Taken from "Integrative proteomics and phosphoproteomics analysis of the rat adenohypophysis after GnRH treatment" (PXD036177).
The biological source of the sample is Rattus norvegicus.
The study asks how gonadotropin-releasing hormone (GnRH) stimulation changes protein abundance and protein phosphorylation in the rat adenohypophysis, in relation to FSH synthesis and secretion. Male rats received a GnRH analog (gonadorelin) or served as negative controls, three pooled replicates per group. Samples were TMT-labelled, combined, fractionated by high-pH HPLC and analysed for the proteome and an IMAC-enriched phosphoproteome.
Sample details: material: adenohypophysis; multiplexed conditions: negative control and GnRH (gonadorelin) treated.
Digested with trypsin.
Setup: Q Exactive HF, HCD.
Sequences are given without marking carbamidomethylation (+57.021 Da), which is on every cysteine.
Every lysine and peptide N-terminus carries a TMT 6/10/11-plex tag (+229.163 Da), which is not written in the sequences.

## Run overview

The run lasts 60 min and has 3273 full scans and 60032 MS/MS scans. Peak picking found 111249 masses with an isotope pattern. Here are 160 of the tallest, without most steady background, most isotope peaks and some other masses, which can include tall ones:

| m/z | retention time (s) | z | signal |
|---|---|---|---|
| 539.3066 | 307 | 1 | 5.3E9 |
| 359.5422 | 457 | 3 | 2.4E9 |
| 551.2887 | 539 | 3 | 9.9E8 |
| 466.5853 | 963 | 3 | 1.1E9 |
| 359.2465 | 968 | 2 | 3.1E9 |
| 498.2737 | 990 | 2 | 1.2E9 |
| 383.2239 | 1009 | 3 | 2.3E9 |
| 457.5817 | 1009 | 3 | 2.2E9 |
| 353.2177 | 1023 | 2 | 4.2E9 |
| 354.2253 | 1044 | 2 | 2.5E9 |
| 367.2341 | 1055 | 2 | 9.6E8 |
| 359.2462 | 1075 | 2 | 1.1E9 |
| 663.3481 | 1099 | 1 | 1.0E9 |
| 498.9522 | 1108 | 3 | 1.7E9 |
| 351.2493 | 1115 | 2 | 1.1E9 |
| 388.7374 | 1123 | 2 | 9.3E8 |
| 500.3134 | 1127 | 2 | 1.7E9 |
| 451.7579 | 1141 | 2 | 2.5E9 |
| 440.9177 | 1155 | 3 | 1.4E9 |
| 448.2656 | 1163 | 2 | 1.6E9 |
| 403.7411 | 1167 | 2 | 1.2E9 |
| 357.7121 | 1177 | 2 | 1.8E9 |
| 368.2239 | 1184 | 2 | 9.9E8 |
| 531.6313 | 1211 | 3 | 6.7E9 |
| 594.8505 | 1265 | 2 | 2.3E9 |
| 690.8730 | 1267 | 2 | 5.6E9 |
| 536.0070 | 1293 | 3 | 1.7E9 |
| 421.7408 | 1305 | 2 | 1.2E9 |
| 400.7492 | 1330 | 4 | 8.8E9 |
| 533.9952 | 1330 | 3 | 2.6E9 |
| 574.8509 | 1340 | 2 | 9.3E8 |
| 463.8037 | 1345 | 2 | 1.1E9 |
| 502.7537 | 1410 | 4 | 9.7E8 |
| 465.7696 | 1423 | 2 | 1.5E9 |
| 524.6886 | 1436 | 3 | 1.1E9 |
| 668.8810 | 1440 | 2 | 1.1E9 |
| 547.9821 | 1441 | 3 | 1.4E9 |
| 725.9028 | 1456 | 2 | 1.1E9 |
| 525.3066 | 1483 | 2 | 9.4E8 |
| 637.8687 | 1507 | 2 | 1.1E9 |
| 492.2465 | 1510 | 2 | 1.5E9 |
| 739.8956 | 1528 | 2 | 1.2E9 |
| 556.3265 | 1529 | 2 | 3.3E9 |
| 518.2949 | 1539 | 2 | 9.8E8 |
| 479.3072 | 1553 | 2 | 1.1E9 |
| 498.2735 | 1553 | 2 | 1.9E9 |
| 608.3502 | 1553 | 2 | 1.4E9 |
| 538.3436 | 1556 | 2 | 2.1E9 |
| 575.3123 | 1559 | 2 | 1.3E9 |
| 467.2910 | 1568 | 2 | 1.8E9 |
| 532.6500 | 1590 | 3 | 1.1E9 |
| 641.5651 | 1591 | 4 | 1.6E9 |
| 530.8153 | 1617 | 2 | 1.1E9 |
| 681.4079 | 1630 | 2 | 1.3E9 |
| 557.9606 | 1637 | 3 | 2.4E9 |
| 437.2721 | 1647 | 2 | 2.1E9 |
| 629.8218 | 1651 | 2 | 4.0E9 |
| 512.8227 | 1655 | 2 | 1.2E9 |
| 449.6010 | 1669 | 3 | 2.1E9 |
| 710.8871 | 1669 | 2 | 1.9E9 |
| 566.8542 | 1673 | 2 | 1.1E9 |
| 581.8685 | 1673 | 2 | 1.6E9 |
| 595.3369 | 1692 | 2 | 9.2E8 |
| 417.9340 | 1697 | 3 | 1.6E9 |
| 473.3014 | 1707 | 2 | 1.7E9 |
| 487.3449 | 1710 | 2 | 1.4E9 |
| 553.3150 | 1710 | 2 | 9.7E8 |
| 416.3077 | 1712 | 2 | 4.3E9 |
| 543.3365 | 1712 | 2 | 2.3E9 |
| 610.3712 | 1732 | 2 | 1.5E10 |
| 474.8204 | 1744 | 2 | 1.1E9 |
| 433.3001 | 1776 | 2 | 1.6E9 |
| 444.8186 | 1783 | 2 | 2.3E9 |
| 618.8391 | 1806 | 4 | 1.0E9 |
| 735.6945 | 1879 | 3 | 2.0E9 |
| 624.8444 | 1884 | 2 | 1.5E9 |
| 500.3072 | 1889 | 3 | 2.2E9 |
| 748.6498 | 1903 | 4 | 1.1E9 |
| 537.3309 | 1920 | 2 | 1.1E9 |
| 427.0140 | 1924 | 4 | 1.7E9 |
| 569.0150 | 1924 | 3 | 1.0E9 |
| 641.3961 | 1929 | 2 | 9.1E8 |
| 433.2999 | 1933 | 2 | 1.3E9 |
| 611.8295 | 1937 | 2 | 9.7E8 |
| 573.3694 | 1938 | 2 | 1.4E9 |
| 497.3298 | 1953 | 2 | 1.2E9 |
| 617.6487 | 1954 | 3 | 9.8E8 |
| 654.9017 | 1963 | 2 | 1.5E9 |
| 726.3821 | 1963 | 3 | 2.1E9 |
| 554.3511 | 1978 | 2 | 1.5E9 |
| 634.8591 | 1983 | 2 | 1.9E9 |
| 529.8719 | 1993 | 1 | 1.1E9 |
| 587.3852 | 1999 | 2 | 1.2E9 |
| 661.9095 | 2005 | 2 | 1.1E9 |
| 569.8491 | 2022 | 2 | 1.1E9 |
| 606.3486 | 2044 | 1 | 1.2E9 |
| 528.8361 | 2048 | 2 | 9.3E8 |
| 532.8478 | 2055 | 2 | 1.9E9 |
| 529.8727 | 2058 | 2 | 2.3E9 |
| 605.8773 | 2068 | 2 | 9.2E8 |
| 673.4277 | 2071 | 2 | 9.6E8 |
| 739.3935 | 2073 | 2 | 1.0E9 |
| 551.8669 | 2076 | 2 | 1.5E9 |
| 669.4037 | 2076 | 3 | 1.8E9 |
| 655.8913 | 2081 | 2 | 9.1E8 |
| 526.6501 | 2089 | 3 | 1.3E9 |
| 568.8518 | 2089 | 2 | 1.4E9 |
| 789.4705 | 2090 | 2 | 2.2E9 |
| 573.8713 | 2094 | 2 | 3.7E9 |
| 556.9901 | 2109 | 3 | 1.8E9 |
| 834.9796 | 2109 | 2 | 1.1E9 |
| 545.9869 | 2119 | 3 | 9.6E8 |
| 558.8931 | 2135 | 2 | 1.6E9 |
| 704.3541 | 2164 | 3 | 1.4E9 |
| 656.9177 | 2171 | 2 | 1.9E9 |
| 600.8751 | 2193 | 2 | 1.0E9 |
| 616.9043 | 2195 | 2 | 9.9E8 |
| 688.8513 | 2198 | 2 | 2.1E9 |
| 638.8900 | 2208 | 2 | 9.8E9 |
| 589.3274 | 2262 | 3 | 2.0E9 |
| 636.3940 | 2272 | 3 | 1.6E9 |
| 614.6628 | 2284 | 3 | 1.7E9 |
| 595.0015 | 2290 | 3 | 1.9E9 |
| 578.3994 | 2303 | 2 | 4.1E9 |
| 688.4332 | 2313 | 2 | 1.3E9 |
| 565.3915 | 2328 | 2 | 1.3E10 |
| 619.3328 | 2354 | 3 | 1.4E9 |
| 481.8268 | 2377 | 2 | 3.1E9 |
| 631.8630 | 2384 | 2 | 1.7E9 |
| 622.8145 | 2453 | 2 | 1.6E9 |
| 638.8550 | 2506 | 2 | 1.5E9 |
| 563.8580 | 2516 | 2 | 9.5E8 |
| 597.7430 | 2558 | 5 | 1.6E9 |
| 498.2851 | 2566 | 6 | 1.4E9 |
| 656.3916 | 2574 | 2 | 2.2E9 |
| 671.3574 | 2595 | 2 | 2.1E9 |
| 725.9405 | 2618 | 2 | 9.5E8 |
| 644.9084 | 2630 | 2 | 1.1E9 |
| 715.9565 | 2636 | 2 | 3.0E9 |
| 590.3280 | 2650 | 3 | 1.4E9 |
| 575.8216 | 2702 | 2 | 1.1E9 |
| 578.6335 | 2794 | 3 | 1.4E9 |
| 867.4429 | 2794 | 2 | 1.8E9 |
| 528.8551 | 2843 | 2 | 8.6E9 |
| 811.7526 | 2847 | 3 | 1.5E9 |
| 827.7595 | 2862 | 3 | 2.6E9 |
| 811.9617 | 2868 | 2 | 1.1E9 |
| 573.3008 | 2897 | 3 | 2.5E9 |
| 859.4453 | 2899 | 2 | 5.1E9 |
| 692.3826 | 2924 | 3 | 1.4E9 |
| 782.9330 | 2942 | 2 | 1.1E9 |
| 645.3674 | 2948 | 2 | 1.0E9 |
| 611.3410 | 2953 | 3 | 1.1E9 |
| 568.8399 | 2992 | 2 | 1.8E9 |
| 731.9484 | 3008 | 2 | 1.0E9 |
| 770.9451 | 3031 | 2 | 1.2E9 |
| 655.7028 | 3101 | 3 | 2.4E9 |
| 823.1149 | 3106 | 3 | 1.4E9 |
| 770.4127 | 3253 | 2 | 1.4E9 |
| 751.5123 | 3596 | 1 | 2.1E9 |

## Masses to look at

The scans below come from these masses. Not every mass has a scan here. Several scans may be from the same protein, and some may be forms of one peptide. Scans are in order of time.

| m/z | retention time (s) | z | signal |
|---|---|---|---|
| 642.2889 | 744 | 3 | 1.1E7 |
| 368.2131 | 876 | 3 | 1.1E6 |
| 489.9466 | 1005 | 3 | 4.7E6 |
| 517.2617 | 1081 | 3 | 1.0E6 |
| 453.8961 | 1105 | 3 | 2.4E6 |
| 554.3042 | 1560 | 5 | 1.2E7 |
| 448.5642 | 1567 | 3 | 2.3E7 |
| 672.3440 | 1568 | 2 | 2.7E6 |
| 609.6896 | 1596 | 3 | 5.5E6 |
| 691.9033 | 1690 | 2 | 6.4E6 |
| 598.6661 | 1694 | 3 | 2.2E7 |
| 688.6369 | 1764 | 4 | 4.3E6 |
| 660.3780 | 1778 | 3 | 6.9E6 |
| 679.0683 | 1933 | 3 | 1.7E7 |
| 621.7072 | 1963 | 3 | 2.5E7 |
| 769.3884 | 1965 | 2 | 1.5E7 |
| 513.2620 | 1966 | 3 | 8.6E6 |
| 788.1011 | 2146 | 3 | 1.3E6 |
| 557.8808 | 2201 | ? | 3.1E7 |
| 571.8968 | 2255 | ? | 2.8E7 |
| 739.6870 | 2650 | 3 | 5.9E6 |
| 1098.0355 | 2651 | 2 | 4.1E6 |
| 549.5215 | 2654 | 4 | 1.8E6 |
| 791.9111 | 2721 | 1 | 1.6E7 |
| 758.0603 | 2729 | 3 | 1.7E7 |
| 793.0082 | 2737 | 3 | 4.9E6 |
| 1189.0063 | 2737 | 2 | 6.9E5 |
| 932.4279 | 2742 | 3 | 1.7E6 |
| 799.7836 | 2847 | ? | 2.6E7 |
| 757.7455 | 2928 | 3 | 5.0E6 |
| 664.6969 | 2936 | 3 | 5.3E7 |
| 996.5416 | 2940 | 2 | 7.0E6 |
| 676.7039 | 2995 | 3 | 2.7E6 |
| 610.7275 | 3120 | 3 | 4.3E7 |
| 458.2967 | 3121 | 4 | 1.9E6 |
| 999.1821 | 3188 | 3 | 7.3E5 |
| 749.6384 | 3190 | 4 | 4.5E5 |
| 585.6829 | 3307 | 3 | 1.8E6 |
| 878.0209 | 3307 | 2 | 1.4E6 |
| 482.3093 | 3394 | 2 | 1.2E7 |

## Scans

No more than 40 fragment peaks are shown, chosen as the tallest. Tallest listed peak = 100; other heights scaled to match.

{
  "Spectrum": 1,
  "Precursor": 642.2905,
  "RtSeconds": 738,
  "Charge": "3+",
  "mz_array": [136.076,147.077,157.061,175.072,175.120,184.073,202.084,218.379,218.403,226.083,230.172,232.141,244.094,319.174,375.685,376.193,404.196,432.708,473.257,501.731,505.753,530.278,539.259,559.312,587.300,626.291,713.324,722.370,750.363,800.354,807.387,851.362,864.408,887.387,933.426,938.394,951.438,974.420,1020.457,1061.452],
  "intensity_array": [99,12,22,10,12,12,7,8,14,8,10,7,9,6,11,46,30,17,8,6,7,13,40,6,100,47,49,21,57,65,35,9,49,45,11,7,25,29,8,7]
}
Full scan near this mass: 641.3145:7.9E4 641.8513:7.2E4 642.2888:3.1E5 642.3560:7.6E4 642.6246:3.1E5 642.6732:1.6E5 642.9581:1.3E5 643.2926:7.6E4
Hits:
* N[+0.9840]QGGYGGSSSSSSYGSGR [65%]
* NQ[+0.9840]GGYGGSSSSSSYGSGR [30%]
Peak labels (top candidate):
  136.08 immonium Y
  147.08 int SS-28
  157.06 int SS-18
  175.07 int SS
  175.12 y1
  184.07 int GGS-18
  202.08 int GGS
  230.17 cleaved tag
  232.14 y2
  319.17 y3
  376.19 y4
  473.26 b2
  530.28 b3
  539.26 y5
  587.30 b4
  626.29 y6
  713.32 y7
  722.37 a5
  750.36 b5
  800.35 y8
  807.39 b6
  864.41 b7
  887.39 y9
  933.43 b8-18
  951.44 b8
  974.42 y10
  1020.46 b9-18
  1061.45 y11

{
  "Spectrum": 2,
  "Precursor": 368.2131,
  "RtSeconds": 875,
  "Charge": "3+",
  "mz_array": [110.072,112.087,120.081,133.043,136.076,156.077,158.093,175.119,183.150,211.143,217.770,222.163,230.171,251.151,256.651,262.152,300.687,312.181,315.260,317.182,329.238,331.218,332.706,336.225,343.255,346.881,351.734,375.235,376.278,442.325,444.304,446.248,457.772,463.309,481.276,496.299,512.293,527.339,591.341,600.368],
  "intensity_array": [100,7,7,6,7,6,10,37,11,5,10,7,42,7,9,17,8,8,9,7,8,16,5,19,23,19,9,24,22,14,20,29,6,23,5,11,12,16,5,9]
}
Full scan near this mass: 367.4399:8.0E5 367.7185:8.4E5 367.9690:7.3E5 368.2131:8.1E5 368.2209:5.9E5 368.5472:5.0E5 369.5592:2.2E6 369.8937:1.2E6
Hits:
* TLM[+15.9949]HLSR [90%]
Peak labels:
  110.07 immonium H
  112.09 immonium R-17
  158.09 y1-17
  175.12 y1
  230.17 cleaved tag
  251.15 int HL
  256.65 y4(2+)
  262.15 y2
  331.22 b1
  346.88 prec-64(3+)
  375.24 y3
  444.30 b2
  512.29 y4
  527.34 b3-64
  591.34 b3

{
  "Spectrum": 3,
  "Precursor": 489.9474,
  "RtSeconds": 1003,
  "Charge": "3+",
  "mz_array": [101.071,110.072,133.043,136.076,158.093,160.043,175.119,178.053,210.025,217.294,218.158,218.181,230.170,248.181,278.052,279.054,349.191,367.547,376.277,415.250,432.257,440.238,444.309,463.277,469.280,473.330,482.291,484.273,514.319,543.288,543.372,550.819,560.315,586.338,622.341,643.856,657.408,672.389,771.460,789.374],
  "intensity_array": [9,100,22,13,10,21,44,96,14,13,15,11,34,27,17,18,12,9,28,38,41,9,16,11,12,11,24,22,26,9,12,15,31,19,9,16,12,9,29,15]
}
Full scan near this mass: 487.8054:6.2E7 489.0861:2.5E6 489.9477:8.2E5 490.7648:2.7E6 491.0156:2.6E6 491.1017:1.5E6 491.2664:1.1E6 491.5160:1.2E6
Hits:
* TLVGGNHQSGIR [99%]
Peak labels:
  101.07 immonium Q
  110.07 immonium H
  158.09 y1-17
  175.12 y1
  230.17 cleaved tag
  349.19 y6(2+)
  432.26 y4
  484.27 prec-17(3+)
  543.29 y5-17
  543.37 b3
  560.32 y5
  657.41 b5
  771.46 b6

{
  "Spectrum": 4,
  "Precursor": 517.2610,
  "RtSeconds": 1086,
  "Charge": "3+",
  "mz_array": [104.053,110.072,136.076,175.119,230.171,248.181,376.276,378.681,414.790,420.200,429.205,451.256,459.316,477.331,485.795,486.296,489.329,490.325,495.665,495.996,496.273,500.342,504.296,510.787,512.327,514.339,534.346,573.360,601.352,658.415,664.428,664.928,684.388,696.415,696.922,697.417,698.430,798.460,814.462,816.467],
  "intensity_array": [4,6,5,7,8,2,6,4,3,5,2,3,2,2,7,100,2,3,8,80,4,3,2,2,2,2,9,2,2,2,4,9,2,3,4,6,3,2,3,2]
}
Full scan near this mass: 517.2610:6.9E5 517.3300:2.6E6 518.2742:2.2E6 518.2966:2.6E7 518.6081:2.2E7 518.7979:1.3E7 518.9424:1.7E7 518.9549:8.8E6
Hits: no peptide assigned

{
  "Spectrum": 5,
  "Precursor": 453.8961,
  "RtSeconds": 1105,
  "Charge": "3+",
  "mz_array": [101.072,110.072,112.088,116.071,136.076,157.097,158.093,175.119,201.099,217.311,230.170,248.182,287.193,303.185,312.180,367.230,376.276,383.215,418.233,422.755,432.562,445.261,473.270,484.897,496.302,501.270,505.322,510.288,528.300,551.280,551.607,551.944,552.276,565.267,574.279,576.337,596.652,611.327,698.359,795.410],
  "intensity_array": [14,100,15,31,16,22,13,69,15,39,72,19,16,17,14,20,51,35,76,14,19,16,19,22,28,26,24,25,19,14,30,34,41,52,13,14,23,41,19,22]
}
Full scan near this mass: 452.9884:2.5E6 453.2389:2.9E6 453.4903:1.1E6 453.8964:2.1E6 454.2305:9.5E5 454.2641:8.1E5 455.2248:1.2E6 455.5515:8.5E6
Hits:
* MGM[+15.9949]PSDLAHR [95%]
Peak labels:
  110.07 immonium H
  112.09 immonium R-17
  158.09 y1-17
  175.12 y1
  230.17 cleaved tag
  312.18 y2
  383.22 y3
  418.23 b2
  432.56 prec-64(3+)
  496.30 y4
  501.27 b3-64
  565.27 b3
  611.33 y5
  698.36 y6
  795.41 y7

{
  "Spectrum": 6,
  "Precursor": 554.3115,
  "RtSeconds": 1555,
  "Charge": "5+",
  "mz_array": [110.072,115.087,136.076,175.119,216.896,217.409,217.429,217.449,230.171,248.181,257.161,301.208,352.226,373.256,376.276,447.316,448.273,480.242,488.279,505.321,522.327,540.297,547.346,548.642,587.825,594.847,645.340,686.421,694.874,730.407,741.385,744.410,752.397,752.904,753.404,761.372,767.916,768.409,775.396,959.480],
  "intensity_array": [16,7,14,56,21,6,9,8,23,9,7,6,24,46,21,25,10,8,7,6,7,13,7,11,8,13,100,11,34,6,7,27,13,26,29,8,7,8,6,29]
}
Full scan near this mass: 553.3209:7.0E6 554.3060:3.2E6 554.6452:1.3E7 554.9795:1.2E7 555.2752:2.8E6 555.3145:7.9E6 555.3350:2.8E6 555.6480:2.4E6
Hits:
* EETLEKPM[+15.9949]ADKDATEK [90%]
Peak labels:
  230.17 cleaved tag
  376.28 y1
  505.32 y2
  594.85 b6(2+)
  752.40 b9(2+)
  775.40 y5-17
Likely co-fragmented peptide: AFVRPSGTEDVVR (3+), giving y1 175.12, y3 373.26, b2 448.27, y4 488.28, b3 547.35, y9 959.48

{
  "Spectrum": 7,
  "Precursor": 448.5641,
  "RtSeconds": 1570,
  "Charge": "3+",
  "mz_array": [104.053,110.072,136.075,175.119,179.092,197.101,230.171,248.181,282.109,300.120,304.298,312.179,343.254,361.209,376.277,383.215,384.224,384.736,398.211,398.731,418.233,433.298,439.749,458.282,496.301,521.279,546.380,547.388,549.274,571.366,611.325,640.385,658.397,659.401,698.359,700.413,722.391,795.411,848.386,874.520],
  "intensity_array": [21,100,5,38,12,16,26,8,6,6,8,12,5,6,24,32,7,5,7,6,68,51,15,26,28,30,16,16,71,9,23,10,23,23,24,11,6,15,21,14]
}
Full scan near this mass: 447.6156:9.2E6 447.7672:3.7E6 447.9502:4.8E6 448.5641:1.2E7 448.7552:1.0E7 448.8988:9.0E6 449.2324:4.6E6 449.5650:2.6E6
Relative to scan 5, this peptide measures about 16.00 Da lighter. Recurring here: scan 5's b2, y1, y2, y3, y4, y5, y6 and y7. Shifted by that mass: that scan's b3 to 549.27.
Hits:
* MGMPSDLAHR [99%]
Peak labels:
  104.05 immonium M
  110.07 immonium H
  175.12 y1
  230.17 cleaved tag
  282.11 int PSD-18
  300.12 int PSD
  312.18 y2
  361.21 b1
  383.22 y3
  398.21 y7(2+)
  418.23 b2
  496.30 y4
  521.28 a3
  549.27 b3
  611.33 y5
  698.36 y6
  795.41 y7
  848.39 b6

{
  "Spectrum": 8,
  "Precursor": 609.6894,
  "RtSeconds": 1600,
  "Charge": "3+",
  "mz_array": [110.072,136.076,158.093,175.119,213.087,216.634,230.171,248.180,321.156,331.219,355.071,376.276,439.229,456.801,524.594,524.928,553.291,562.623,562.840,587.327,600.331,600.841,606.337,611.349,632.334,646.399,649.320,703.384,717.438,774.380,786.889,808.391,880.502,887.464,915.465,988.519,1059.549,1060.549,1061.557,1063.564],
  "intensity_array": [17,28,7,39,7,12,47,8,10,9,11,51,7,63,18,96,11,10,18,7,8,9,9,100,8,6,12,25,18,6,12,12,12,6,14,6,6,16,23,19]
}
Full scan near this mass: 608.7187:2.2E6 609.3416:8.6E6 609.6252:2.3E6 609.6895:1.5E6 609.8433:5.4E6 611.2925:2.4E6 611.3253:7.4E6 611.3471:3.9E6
Hits:
* LKPDPDPDDK [90%]
Peak labels:
  230.17 cleaved tag
  376.28 y1
  456.80 b4(2+)
  562.84 b6(2+)
  606.34 y3
  703.38 y4
  915.47 y6

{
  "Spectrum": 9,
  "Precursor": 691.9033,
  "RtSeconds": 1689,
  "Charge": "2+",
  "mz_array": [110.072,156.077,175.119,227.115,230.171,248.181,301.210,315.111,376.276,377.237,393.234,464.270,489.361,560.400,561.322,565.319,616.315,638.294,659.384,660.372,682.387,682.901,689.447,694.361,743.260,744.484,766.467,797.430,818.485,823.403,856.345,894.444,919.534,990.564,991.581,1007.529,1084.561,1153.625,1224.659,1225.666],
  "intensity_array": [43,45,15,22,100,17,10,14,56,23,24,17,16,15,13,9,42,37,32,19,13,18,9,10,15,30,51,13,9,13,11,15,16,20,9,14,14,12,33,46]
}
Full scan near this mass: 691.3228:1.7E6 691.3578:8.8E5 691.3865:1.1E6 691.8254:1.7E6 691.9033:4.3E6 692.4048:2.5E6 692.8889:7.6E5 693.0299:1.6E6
Hits:
* YATEEALK [99%]
Peak labels:
  230.17 cleaved tag
  376.28 y1
  393.23 b1
  464.27 b2
  489.36 y2
  560.40 y3
  565.32 b3
  682.90 prec-18(2+)
  689.45 y4
  694.36 b4
  818.49 y5
  823.40 b5
  894.44 b6
  919.53 y6
  990.56 y7
  1007.53 b7

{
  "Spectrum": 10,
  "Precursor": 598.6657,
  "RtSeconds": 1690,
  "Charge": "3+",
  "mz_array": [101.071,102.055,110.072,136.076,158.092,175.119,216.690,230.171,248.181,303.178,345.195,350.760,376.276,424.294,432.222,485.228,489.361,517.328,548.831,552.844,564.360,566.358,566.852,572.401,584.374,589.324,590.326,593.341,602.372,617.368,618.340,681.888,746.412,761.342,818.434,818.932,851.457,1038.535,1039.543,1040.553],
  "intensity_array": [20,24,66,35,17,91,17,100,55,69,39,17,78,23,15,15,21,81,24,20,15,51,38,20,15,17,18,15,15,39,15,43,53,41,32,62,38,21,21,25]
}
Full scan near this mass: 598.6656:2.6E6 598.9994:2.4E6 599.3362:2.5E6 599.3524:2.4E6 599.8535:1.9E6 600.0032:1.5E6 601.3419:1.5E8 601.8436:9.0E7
Hits:
* KLFADAEEEQR [99%]
Peak labels:
  101.07 immonium Q
  102.06 immonium E
  158.09 y1-17
  175.12 y1
  230.17 cleaved tag
  303.18 y2
  350.76 b2(2+)
  424.29 b3(2+)
  432.22 y3
  517.33 b5(2+)
  552.84 b6(2+)
  617.37 b7(2+)
  681.89 b8(2+)
  746.41 b9(2+)
  761.34 y6

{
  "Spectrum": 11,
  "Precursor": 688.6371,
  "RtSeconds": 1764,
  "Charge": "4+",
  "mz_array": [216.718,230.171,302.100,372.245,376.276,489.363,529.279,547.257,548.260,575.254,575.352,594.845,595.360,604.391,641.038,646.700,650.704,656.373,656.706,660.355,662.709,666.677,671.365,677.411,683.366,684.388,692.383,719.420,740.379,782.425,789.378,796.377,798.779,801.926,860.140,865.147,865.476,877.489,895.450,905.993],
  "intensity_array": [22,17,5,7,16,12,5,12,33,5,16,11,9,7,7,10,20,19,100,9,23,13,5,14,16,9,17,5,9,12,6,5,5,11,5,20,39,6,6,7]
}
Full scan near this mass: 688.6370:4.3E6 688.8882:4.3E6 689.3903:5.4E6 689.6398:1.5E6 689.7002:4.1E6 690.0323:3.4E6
Hits:
* EETLEKPMADKDATEK [90%]
Peak labels:
  230.17 cleaved tag
  376.28 y1
  575.35 y6(2+)
  594.85 b6(2+)
  641.04 y11(3+)
  677.41 y4
  684.39 prec-17(4+)
  692.38 b12(3+)
  782.43 y10(2+)
  801.93 b10(2+)

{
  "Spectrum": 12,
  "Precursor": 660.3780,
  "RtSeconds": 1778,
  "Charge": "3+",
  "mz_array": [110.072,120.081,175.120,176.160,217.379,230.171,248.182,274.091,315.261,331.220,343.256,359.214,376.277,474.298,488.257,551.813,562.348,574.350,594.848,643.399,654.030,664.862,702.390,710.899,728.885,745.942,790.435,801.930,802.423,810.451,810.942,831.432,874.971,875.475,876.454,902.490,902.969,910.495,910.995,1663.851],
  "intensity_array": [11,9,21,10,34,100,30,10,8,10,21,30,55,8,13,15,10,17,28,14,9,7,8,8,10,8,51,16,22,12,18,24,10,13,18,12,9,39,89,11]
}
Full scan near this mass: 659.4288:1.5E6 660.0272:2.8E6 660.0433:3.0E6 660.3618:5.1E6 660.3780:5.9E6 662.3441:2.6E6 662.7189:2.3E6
Hits:
* EETLEKPMADK via the M+1 peak [99%]
Peak labels:
  230.17 cleaved tag
  331.22 a1
  359.21 b1
  376.28 y1
  488.26 b2
  574.35 y6(2+)
  594.85 b6(2+)
  702.39 b4
  745.94 y9(2+)
  790.44 y5
  801.93 b10(2+)
  831.43 b5

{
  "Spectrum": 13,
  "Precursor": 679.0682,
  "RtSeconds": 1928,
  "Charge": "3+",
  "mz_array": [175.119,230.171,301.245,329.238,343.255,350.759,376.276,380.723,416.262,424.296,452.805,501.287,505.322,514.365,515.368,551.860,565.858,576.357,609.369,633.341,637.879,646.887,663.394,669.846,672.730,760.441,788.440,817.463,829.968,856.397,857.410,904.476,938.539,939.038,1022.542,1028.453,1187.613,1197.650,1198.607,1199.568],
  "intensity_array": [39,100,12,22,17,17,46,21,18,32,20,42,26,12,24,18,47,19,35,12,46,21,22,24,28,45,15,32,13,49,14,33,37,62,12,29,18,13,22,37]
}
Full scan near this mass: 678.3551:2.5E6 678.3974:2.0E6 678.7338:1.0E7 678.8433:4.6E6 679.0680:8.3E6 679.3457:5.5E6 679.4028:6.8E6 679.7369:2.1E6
Hits:
* KLFGPESGPSAEK via the M+1 peak [98%]
Peak labels:
  230.17 cleaved tag
  350.76 b2(2+)
  376.28 y1
  380.72 y5(2+)
  424.30 b3(2+)
  452.81 b4(2+)
  505.32 y2
  565.86 b6(2+)
  576.36 y3
  609.37 b7(2+)
  637.88 b8(2+)
  663.39 y4
  672.73 prec-18(3+)
  760.44 y5
  817.46 y6
  829.97 b12(2+)
  1187.61 y10

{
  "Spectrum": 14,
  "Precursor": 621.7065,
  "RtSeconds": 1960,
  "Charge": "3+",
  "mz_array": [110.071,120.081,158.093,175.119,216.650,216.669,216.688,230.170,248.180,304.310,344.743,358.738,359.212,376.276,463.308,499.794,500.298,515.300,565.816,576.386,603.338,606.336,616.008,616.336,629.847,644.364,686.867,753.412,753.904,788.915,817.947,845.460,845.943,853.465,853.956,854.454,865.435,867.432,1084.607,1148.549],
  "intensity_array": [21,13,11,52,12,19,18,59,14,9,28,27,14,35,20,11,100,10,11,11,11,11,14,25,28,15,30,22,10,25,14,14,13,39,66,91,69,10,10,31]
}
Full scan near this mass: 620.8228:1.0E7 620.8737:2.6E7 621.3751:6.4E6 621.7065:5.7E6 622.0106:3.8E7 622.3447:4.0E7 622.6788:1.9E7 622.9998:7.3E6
Hits:
* EKAEEELLSK [90%]
Peak labels:
  230.17 cleaved tag
  358.74 b2(2+)
  359.21 b1
  376.28 y1
  463.31 y2
  565.82 y8-17(2+)
  576.39 y3
  644.36 b7(2+)

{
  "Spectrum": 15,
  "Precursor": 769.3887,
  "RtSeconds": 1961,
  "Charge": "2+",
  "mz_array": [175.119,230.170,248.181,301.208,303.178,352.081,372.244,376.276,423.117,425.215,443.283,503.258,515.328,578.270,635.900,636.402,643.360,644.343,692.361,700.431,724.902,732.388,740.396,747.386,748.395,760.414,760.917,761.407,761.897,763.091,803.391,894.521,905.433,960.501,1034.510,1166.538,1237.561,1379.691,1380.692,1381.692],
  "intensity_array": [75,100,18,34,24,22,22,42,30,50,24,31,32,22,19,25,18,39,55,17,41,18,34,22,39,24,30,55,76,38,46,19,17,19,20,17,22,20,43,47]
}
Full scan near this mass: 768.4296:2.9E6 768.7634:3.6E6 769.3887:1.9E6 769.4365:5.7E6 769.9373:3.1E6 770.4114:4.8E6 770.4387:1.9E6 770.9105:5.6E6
Hits:
* AAAMSAVEAATCR [99%]
Peak labels:
  175.12 y1
  230.17 cleaved tag
  301.21 b1
  372.24 b2
  443.28 b3
  578.27 y5
  732.39 b6
  960.50 b8
  1166.54 y11
  1237.56 y12

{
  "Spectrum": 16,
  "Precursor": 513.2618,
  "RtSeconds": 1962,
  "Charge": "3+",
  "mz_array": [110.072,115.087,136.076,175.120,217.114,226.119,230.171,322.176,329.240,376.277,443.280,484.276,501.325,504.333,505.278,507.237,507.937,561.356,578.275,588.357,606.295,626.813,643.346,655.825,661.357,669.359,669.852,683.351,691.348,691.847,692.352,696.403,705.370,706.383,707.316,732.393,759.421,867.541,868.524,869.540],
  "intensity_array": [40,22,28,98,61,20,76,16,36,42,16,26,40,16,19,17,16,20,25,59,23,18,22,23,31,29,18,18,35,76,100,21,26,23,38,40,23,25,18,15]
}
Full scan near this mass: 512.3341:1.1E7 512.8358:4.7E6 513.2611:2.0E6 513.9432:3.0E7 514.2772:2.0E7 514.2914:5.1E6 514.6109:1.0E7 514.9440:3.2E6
Same neutral mass as scan 15, in a different charge state and at about the same time. The peaks in common include that scan's b3, b6, y1 and y5.
Hits:
* AAAMSAVEAATCR [99%]
Peak labels:
  175.12 y1
  230.17 cleaved tag
  443.28 b3
  507.24 y4
  578.28 y5
  643.35 b5-18
  661.36 b5
  707.32 y6
  732.39 b6

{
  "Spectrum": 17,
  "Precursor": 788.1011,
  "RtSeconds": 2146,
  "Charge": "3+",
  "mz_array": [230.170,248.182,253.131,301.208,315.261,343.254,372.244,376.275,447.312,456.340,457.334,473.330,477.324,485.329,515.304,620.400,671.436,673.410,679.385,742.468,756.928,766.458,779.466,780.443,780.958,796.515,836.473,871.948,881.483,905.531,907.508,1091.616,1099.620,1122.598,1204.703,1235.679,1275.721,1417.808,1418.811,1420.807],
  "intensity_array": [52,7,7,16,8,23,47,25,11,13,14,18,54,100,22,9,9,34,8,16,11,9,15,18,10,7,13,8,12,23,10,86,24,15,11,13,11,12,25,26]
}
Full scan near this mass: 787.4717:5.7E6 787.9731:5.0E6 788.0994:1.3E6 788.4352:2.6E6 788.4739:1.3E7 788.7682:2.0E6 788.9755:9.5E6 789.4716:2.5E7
Hits:
* KPTEDPAN[+0.9840]DTVDFPK [45%]
Peak labels:
  230.17 cleaved tag
  376.28 y1
  473.33 y2
  515.30 b5(2+)
  620.40 y3
  871.95 b12(2+)

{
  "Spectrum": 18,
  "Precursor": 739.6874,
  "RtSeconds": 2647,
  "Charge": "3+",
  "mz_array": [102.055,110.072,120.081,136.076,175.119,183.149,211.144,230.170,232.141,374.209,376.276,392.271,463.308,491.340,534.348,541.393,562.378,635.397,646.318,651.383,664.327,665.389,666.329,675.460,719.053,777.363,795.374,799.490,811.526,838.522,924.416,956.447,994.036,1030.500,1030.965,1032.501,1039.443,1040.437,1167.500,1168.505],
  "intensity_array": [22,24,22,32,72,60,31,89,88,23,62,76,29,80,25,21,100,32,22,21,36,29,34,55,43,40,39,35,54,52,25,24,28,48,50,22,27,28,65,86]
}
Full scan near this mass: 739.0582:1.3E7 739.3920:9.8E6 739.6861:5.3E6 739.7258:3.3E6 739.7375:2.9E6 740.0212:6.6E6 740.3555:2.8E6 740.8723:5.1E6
Hits:
* SHFEQWGTLTDCVVMR, carrying a sodium ion in place of a proton (+21.982 Da) at an undetermined site [25%]
Peak labels:
  102.06 immonium E
  110.07 immonium H
  120.08 immonium F
  175.12 y1
  230.17 cleaved tag
  664.33 y5
  777.36 b11(2+)
  956.45 b14(2+)

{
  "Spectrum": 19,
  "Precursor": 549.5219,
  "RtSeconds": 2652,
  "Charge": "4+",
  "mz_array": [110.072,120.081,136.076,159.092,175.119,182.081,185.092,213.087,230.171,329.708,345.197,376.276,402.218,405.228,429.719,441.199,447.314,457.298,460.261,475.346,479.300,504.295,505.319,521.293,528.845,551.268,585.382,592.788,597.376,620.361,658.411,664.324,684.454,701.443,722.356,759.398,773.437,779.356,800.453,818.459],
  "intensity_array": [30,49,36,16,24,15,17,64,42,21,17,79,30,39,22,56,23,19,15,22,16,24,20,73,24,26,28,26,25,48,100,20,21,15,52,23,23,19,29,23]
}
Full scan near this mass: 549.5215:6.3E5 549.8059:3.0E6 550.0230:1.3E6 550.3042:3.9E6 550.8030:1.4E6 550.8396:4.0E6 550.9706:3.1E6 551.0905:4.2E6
Hits:
* SHFEQWGTLTDCVVMR [90%]
Peak labels:
  110.07 immonium H
  120.08 immonium F
  159.09 immonium W
  175.12 y1
  230.17 cleaved tag
  405.23 y3
  429.72 b5(2+)
  504.30 y4
  551.27 b7(2+)
  592.79 b8-18(2+)
  664.32 y5
  779.36 y6

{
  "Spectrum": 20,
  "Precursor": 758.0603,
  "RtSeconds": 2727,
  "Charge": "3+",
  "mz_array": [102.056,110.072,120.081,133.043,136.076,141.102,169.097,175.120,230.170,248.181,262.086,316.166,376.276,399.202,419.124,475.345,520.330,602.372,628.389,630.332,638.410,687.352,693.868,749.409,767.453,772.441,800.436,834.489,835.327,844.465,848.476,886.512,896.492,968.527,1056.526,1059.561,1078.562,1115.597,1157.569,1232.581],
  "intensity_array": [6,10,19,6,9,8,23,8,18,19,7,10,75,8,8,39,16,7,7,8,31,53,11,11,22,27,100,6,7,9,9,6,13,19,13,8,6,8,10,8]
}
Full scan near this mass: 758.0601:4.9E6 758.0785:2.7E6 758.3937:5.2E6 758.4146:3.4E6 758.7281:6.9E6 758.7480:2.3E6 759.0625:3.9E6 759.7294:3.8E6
Hits:
* AAEEGIPAFTCEEYVK [99%]
Peak labels:
  102.06 immonium E
  120.08 immonium F
  133.04 immonium C(cam)
  136.08 immonium Y
  141.10 int PA-28
  169.10 int PA
  230.17 cleaved tag
  262.09 int TC
  316.17 int PAF
  376.28 y1
  419.12 int CEE
  475.35 y2
  630.33 b4
  638.41 y3
  687.35 b5
  767.45 y4
  772.44 a6
  800.44 b6
  896.49 y5
  968.53 b8
  1056.53 y6
  1115.60 b9
  1157.57 y7

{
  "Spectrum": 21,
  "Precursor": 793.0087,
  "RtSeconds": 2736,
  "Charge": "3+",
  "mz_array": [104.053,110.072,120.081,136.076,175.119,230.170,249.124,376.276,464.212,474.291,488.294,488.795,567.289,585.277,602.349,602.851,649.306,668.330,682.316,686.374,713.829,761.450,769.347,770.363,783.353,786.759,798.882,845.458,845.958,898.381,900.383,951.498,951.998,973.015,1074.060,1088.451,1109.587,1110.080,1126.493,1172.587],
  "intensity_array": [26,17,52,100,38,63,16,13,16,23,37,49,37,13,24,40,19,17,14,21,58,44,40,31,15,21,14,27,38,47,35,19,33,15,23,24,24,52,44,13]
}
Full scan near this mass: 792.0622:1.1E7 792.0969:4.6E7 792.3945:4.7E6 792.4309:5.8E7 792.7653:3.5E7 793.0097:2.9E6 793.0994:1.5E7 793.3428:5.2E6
Hits:
* SMGYDDLDYGMMSDYGTAR [99%]
Peak labels:
  104.05 immonium M
  136.08 immonium Y
  175.12 y1
  230.17 cleaved tag
  567.29 y5
  668.33 b4
  682.32 y6
  769.35 y7
  783.35 b5
  898.38 b6
  900.38 y8
  1088.45 y10
  1126.49 b8

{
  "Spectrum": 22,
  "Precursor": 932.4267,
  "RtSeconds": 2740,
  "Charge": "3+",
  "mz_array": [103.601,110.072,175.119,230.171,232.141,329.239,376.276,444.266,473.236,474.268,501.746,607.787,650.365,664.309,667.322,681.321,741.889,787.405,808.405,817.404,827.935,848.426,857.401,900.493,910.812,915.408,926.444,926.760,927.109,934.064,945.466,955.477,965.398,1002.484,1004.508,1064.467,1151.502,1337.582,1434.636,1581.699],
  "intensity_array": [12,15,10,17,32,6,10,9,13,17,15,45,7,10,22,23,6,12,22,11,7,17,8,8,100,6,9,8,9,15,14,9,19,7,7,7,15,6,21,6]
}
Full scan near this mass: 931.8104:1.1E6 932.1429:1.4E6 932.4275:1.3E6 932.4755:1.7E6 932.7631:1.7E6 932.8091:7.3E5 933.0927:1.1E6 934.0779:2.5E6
Hits:
* SYQAEHGPDFPWSVGEDMSVDGR [99%]
Peak labels:
  110.07 immonium H
  175.12 y1
  230.17 cleaved tag
  232.14 y2
  473.24 b6(2+)
  501.75 b7(2+)
  607.79 b9(2+)
  664.31 y6
  681.32 b10(2+)
  808.41 b5
  857.40 b13-18(2+)
  945.47 b6
  965.40 y9
  1002.48 b7
  1064.47 y10
  1151.50 y11
  1337.58 y12
  1434.64 y13
  1581.70 y14

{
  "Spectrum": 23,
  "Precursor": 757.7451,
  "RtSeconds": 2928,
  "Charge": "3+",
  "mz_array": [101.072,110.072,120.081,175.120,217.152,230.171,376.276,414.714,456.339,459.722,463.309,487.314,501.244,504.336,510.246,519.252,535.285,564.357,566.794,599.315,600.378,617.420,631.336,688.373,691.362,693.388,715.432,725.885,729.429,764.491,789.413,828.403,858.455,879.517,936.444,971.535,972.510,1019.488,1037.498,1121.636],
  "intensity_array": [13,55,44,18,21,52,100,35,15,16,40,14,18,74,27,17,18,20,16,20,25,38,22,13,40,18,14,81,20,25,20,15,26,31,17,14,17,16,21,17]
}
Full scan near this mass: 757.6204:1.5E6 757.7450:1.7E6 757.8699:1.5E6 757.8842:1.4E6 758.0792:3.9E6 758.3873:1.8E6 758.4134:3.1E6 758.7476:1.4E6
Hits:
* QCIGTM[+15.9949]TIEIDFLQK [99%]
Peak labels:
  101.07 immonium Q
  120.08 immonium F
  230.17 cleaved tag
  376.28 y1
  487.31 y2-17
  504.34 y2
  617.42 y3
  631.34 b3
  688.37 b4
  764.49 y4
  789.41 b5
  879.52 y5
  936.44 b6
  1019.49 b7-18
  1037.50 b7
  1121.64 y7

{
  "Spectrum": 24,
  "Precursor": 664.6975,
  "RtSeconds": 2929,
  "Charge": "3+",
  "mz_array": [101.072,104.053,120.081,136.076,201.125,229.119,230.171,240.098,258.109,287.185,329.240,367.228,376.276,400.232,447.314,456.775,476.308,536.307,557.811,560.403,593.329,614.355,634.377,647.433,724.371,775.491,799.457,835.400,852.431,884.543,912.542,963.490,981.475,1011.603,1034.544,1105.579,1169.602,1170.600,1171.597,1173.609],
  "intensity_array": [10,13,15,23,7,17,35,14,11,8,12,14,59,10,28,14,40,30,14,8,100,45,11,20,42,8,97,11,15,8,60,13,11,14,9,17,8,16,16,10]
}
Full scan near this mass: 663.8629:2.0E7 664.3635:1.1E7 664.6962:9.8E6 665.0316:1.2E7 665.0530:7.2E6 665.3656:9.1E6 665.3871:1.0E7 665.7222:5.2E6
Hits:
* VFPPEIVEQMGCK [99%]
Peak labels:
  101.07 immonium Q
  104.05 immonium M
  120.08 immonium F
  201.13 int VE-28
  229.12 int VE
  230.17 cleaved tag
  240.10 int EQ-18
  258.11 int EQ
  329.24 b1
  376.28 y1
  476.31 b2
  536.31 y2
  593.33 y3
  724.37 y4
  799.46 b5
  835.40 y5-17
  852.43 y5
  884.54 a6
  912.54 b6
  981.48 y6
  1011.60 b7

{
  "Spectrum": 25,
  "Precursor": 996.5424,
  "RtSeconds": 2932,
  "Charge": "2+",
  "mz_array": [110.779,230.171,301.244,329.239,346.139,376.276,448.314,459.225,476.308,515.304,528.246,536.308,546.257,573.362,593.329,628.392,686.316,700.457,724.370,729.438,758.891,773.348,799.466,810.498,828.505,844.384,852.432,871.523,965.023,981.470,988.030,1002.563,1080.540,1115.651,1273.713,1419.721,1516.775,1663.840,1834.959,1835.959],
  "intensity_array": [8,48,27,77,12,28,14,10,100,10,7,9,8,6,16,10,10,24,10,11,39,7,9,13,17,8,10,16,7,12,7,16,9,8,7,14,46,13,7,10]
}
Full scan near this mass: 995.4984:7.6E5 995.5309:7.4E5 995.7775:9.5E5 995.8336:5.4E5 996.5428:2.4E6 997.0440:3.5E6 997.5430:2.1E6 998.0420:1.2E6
Same neutral mass as scan 24, at another charge and at about the same time. Recurring here: scan 24's b1, b2, y1, y2, y3, y4, y5 and y6.
Hits:
* VFPPEIVEQMGCK [99%]
Peak labels:
  230.17 cleaved tag
  301.24 a1
  329.24 b1
  376.28 y1
  448.31 a2
  476.31 b2
  536.31 y2
  573.36 b3
  593.33 y3
  724.37 y4
  758.89 y11(2+)
  852.43 y5
  981.47 y6
  988.03 prec-17(2+)
  1080.54 y7
  1419.72 y10
  1516.78 y11
  1663.84 y12

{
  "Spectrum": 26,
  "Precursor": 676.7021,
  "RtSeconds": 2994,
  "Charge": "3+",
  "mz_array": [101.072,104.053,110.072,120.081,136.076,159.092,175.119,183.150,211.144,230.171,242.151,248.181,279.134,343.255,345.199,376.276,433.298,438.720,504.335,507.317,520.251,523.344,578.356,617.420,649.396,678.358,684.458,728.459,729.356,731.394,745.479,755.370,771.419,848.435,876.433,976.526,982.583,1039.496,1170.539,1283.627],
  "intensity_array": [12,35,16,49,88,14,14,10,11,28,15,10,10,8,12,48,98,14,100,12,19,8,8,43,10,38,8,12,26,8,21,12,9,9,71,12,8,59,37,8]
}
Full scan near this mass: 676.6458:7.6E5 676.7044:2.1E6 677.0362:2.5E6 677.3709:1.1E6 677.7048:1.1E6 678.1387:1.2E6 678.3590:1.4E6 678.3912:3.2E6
Hits:
* DPETGFYMLQLAGK [99%]
Peak labels:
  101.07 immonium Q
  104.05 immonium M
  120.08 immonium F
  136.08 immonium Y
  230.17 cleaved tag
  242.15 int LQ
  345.20 b1
  376.28 y1
  433.30 y2
  504.34 y3
  617.42 y4
  728.46 y5-17
  729.36 b5
  745.48 y5
  848.44 a6
  876.43 b6
  1039.50 b7
  1170.54 b8
  1283.63 b9

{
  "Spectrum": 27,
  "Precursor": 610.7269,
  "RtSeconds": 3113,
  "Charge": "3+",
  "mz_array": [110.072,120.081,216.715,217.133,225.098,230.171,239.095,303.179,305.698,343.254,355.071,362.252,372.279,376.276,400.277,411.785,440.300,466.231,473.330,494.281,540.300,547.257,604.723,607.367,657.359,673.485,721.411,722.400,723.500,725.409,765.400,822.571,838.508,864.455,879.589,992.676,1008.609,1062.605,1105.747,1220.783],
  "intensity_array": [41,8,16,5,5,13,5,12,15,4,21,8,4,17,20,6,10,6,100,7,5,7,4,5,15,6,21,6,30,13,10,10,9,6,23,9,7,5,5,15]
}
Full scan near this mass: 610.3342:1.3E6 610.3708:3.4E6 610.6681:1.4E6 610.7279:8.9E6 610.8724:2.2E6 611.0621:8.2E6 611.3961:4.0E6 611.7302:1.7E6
Hits:
* GIPILVGLLDHPK [99%]
Peak labels:
  110.07 immonium H
  230.17 cleaved tag
  305.70 y3(2+)
  372.28 a2
  376.28 y1
  400.28 b2
  473.33 y2
  604.72 prec-18(3+)
  723.50 b5
  725.41 y4
  822.57 b6
  838.51 y5
  879.59 b7
  992.68 b8
  1008.61 y7
  1105.75 b9
  1220.78 b10

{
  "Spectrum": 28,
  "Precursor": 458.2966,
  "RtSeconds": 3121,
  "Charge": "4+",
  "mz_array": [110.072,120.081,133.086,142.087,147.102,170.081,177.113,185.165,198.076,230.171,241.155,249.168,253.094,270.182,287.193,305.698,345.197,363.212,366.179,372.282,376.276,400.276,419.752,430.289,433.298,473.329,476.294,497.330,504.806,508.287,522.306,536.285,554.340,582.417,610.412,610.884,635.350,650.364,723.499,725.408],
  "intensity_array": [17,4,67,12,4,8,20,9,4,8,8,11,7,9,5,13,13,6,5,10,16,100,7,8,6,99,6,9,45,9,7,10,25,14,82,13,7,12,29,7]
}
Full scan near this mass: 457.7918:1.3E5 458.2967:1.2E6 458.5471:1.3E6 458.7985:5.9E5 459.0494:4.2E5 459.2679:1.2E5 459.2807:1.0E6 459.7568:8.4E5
Same neutral mass as scan 27, at another charge and at about the same time. The peaks in common include that scan's b2, b5, y1, y2, y3(2+) and y4.
Hits:
* GIPILVGLLDHPK [99%]
Peak labels:
  110.07 immonium H
  230.17 cleaved tag
  253.09 int DH
  270.18 int LVG
  287.19 b1
  305.70 y3(2+)
  363.21 y4(2+)
  366.18 int LDH
  372.28 a2
  376.28 y1
  400.28 b2
  419.75 y5(2+)
  473.33 y2
  476.29 y6(2+)
  497.33 b3
  504.81 y7(2+)
  554.34 y8(2+)
  582.42 a4
  610.41 b4
  610.88 y9(2+)
  723.50 b5
  725.41 y4

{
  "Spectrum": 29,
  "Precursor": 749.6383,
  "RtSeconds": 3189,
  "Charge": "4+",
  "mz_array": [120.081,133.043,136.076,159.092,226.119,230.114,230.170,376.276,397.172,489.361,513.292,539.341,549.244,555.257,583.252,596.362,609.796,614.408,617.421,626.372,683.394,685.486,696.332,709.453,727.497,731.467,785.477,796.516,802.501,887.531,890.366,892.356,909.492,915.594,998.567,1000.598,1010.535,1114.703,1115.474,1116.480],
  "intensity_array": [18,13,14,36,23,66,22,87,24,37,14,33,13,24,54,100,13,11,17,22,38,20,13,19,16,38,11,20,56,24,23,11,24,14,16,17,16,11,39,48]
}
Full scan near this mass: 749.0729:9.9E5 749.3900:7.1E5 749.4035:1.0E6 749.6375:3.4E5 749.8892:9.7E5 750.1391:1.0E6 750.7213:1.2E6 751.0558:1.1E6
Hits:
* GPELGPETSM[+15.9949]EGDVLDTLEALGYK [90%]
Peak labels:
  136.08 immonium Y
  230.17 cleaved tag
  376.28 y1
  513.29 b3
  539.34 y2
  596.36 y3
  626.37 b4
  683.39 b5
  709.45 y4
  909.49 b7
  1010.54 b8

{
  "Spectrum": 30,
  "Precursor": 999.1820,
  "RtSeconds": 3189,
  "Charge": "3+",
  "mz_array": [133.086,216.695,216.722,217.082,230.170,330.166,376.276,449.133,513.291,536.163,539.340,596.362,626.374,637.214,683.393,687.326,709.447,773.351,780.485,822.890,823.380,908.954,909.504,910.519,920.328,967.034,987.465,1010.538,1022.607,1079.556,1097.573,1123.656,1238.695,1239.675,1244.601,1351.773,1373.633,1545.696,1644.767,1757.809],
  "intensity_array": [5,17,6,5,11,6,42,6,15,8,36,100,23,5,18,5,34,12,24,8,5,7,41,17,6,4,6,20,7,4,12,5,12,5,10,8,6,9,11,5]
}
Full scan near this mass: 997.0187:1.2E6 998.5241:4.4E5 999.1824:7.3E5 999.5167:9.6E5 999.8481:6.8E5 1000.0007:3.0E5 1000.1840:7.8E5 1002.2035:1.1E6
Same neutral mass as scan 29, at another charge and at about the same time. Recurring here: that scan's b4, b5, b7, b8, y1, y2, y3 and y4.
Hits:
* GPELGPETSM[+15.9949]EGDVLDTLEALGYK [99%]
Peak labels:
  217.08 int DT
  230.17 cleaved tag
  330.17 int LDT
  376.28 y1
  449.13 int M[+15.9949]EGD
  513.29 b3
  539.34 y2
  596.36 y3
  626.37 b4
  683.39 b5
  709.45 y4
  780.49 y5
  909.50 b7
  1010.54 b8
  1022.61 y7
  1079.56 b9-18
  1097.57 b9
  1123.66 y8
  1238.70 y9
  1244.60 b10
  1351.77 y10
  1373.63 b11
  1545.70 b13
  1644.77 b14

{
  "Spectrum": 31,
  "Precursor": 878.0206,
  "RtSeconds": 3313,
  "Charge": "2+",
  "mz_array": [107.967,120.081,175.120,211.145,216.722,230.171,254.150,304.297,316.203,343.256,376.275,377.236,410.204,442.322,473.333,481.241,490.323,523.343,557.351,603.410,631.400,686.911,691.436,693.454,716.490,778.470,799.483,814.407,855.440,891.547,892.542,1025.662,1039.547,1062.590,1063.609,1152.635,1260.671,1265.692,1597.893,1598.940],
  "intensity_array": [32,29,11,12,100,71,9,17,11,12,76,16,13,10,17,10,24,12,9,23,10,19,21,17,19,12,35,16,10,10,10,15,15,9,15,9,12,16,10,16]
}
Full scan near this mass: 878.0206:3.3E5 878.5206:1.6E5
Hits:
* FILLACDGLFK [99%]
Peak labels:
  120.08 immonium F
  230.17 cleaved tag
  376.28 y1
  377.24 b1
  490.32 b2
  523.34 y2
  603.41 b3
  693.45 y4
  716.49 b4
  1039.55 y7
  1062.59 b7
  1152.64 y8
  1265.69 y9

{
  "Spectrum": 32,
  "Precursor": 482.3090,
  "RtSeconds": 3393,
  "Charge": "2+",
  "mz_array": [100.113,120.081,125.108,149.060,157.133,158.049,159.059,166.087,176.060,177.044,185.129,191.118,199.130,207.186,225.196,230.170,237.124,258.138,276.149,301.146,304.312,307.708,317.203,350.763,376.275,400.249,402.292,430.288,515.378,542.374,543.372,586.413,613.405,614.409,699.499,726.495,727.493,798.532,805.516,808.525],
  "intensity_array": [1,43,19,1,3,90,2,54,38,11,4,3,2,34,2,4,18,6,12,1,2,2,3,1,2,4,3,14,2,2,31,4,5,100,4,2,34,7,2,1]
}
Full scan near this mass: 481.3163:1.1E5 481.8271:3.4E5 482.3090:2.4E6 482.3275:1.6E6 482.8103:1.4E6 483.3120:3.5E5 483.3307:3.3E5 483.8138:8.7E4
Hits: unassigned

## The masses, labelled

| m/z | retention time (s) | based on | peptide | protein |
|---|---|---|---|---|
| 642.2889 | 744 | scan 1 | N[+0.9840]QGGYGGSSSSSSYGSGR (site uncertain) | Hnrnpa1 |
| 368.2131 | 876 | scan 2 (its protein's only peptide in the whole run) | TLM[+15.9949]HLSR | Asb4 (rests on one peptide) |
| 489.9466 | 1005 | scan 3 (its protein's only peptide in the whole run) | TLVGGNHQSGIR | Fbh1 (rests on one peptide) |
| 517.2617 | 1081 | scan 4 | unknown | - |
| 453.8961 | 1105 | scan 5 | MGM[+15.9949]PSDLAHR | Pycr3 |
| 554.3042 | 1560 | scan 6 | EETLEKPM[+15.9949]ADKDATEK | Map7d2 |
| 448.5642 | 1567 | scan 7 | MGMPSDLAHR | Pycr3 |
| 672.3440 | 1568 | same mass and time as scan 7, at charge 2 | MGMPSDLAHR | Pycr3 |
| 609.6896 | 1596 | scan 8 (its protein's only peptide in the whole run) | LKPDPDPDDK | Psme3ip1 (rests on one peptide) |
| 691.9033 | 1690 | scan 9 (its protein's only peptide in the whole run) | YATEEALK | Ube2h (rests on one peptide) |
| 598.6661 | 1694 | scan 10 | KLFADAEEEQR | Nsf |
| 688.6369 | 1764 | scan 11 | EETLEKPMADKDATEK | Map7d2 |
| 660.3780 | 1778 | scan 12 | EETLEKPMADK via the M+1 peak | Map7d2 |
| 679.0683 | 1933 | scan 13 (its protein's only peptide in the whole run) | KLFGPESGPSAEK via the M+1 peak | Fundc2 (rests on one peptide) |
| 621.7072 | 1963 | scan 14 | EKAEEELLSK | Map7d2 |
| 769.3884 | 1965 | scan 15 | AAAMSAVEAATCR | Pycr3 |
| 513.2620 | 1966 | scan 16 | AAAMSAVEAATCR | Pycr3 |
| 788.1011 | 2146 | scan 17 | KPTEDPAN[+0.9840]DTVDFPK (only a guess) | Ctnnd1, if the peptide is right |
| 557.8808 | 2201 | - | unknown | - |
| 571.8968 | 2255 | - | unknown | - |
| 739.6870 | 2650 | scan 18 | SHFEQWGTLTDCVVMR plus a sodium ion in place of a proton (+21.982 Da), site not determined (only a guess) | Hnrnpa1, if the peptide is right |
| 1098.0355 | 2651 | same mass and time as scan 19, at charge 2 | SHFEQWGTLTDCVVMR | Hnrnpa1 |
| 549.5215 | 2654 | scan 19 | SHFEQWGTLTDCVVMR | Hnrnpa1 |
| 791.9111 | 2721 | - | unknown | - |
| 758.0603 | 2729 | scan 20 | AAEEGIPAFTCEEYVK | Dis3 |
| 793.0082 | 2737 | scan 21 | SMGYDDLDYGMMSDYGTAR | Ctnnd1 |
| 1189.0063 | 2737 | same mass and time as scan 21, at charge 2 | SMGYDDLDYGMMSDYGTAR | Ctnnd1 |
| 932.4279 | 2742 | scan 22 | SYQAEHGPDFPWSVGEDMSVDGR | Abhd16a |
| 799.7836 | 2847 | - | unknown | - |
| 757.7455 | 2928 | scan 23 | QCIGTM[+15.9949]TIEIDFLQK | Nsf |
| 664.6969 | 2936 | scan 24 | VFPPEIVEQMGCK | Nsf |
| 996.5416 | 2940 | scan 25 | VFPPEIVEQMGCK | Nsf |
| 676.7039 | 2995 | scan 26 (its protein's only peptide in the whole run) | DPETGFYMLQLAGK | Eppk1 (rests on one peptide) |
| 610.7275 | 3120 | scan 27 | GIPILVGLLDHPK | Ctnnd1 |
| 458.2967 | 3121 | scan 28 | GIPILVGLLDHPK | Ctnnd1 |
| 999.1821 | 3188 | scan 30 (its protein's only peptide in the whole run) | GPELGPETSM[+15.9949]EGDVLDTLEALGYK | Fam98b (rests on one peptide) |
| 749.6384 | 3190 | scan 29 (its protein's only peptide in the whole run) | GPELGPETSM[+15.9949]EGDVLDTLEALGYK | Fam98b (rests on one peptide) |
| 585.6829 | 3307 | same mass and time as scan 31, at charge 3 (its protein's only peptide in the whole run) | FILLACDGLFK | Ilkap (rests on one peptide) |
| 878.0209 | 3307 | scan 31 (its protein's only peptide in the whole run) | FILLACDGLFK | Ilkap (rests on one peptide) |
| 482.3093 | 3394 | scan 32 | unknown | - |

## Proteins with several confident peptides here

- Scans 1 and 19: 2 peptides of Heterogeneous nuclear ribonucleoprotein A1 (Hnrnpa1, P04256). These scans cover residues 32-47 and 301-318 of its 320 residues. Scan 18 may belong here too.
- Scans 5, 7, 15 and 16: 2 peptides of Pyrroline-5-carboxylate reductase 3 (Pycr3, A0A8I5Y6S6). These scans cover residues 195-204 and 252-264 of its 554 residues.
- Scans 6, 11, 12 and 14: 3 peptides of MAP7 domain-containing protein 2 (Map7d2, D4A4L4). These scans cover residues 383-398 and 504-513 of its 763 residues.
- Scans 10, 23, 24 and 25: 3 peptides of Vesicle-fusing ATPase (Nsf, Q9QUL6). These scans cover residues 90-104, 239-251 and 304-314 of its 744 residues.
- Scans 21, 27 and 28: 2 peptides of Catenin delta 1 (Ctnnd1, A0ABK0LIE1). These scans cover residues 288-306 and 409-421 of its 967 residues. Scan 17 may belong here too.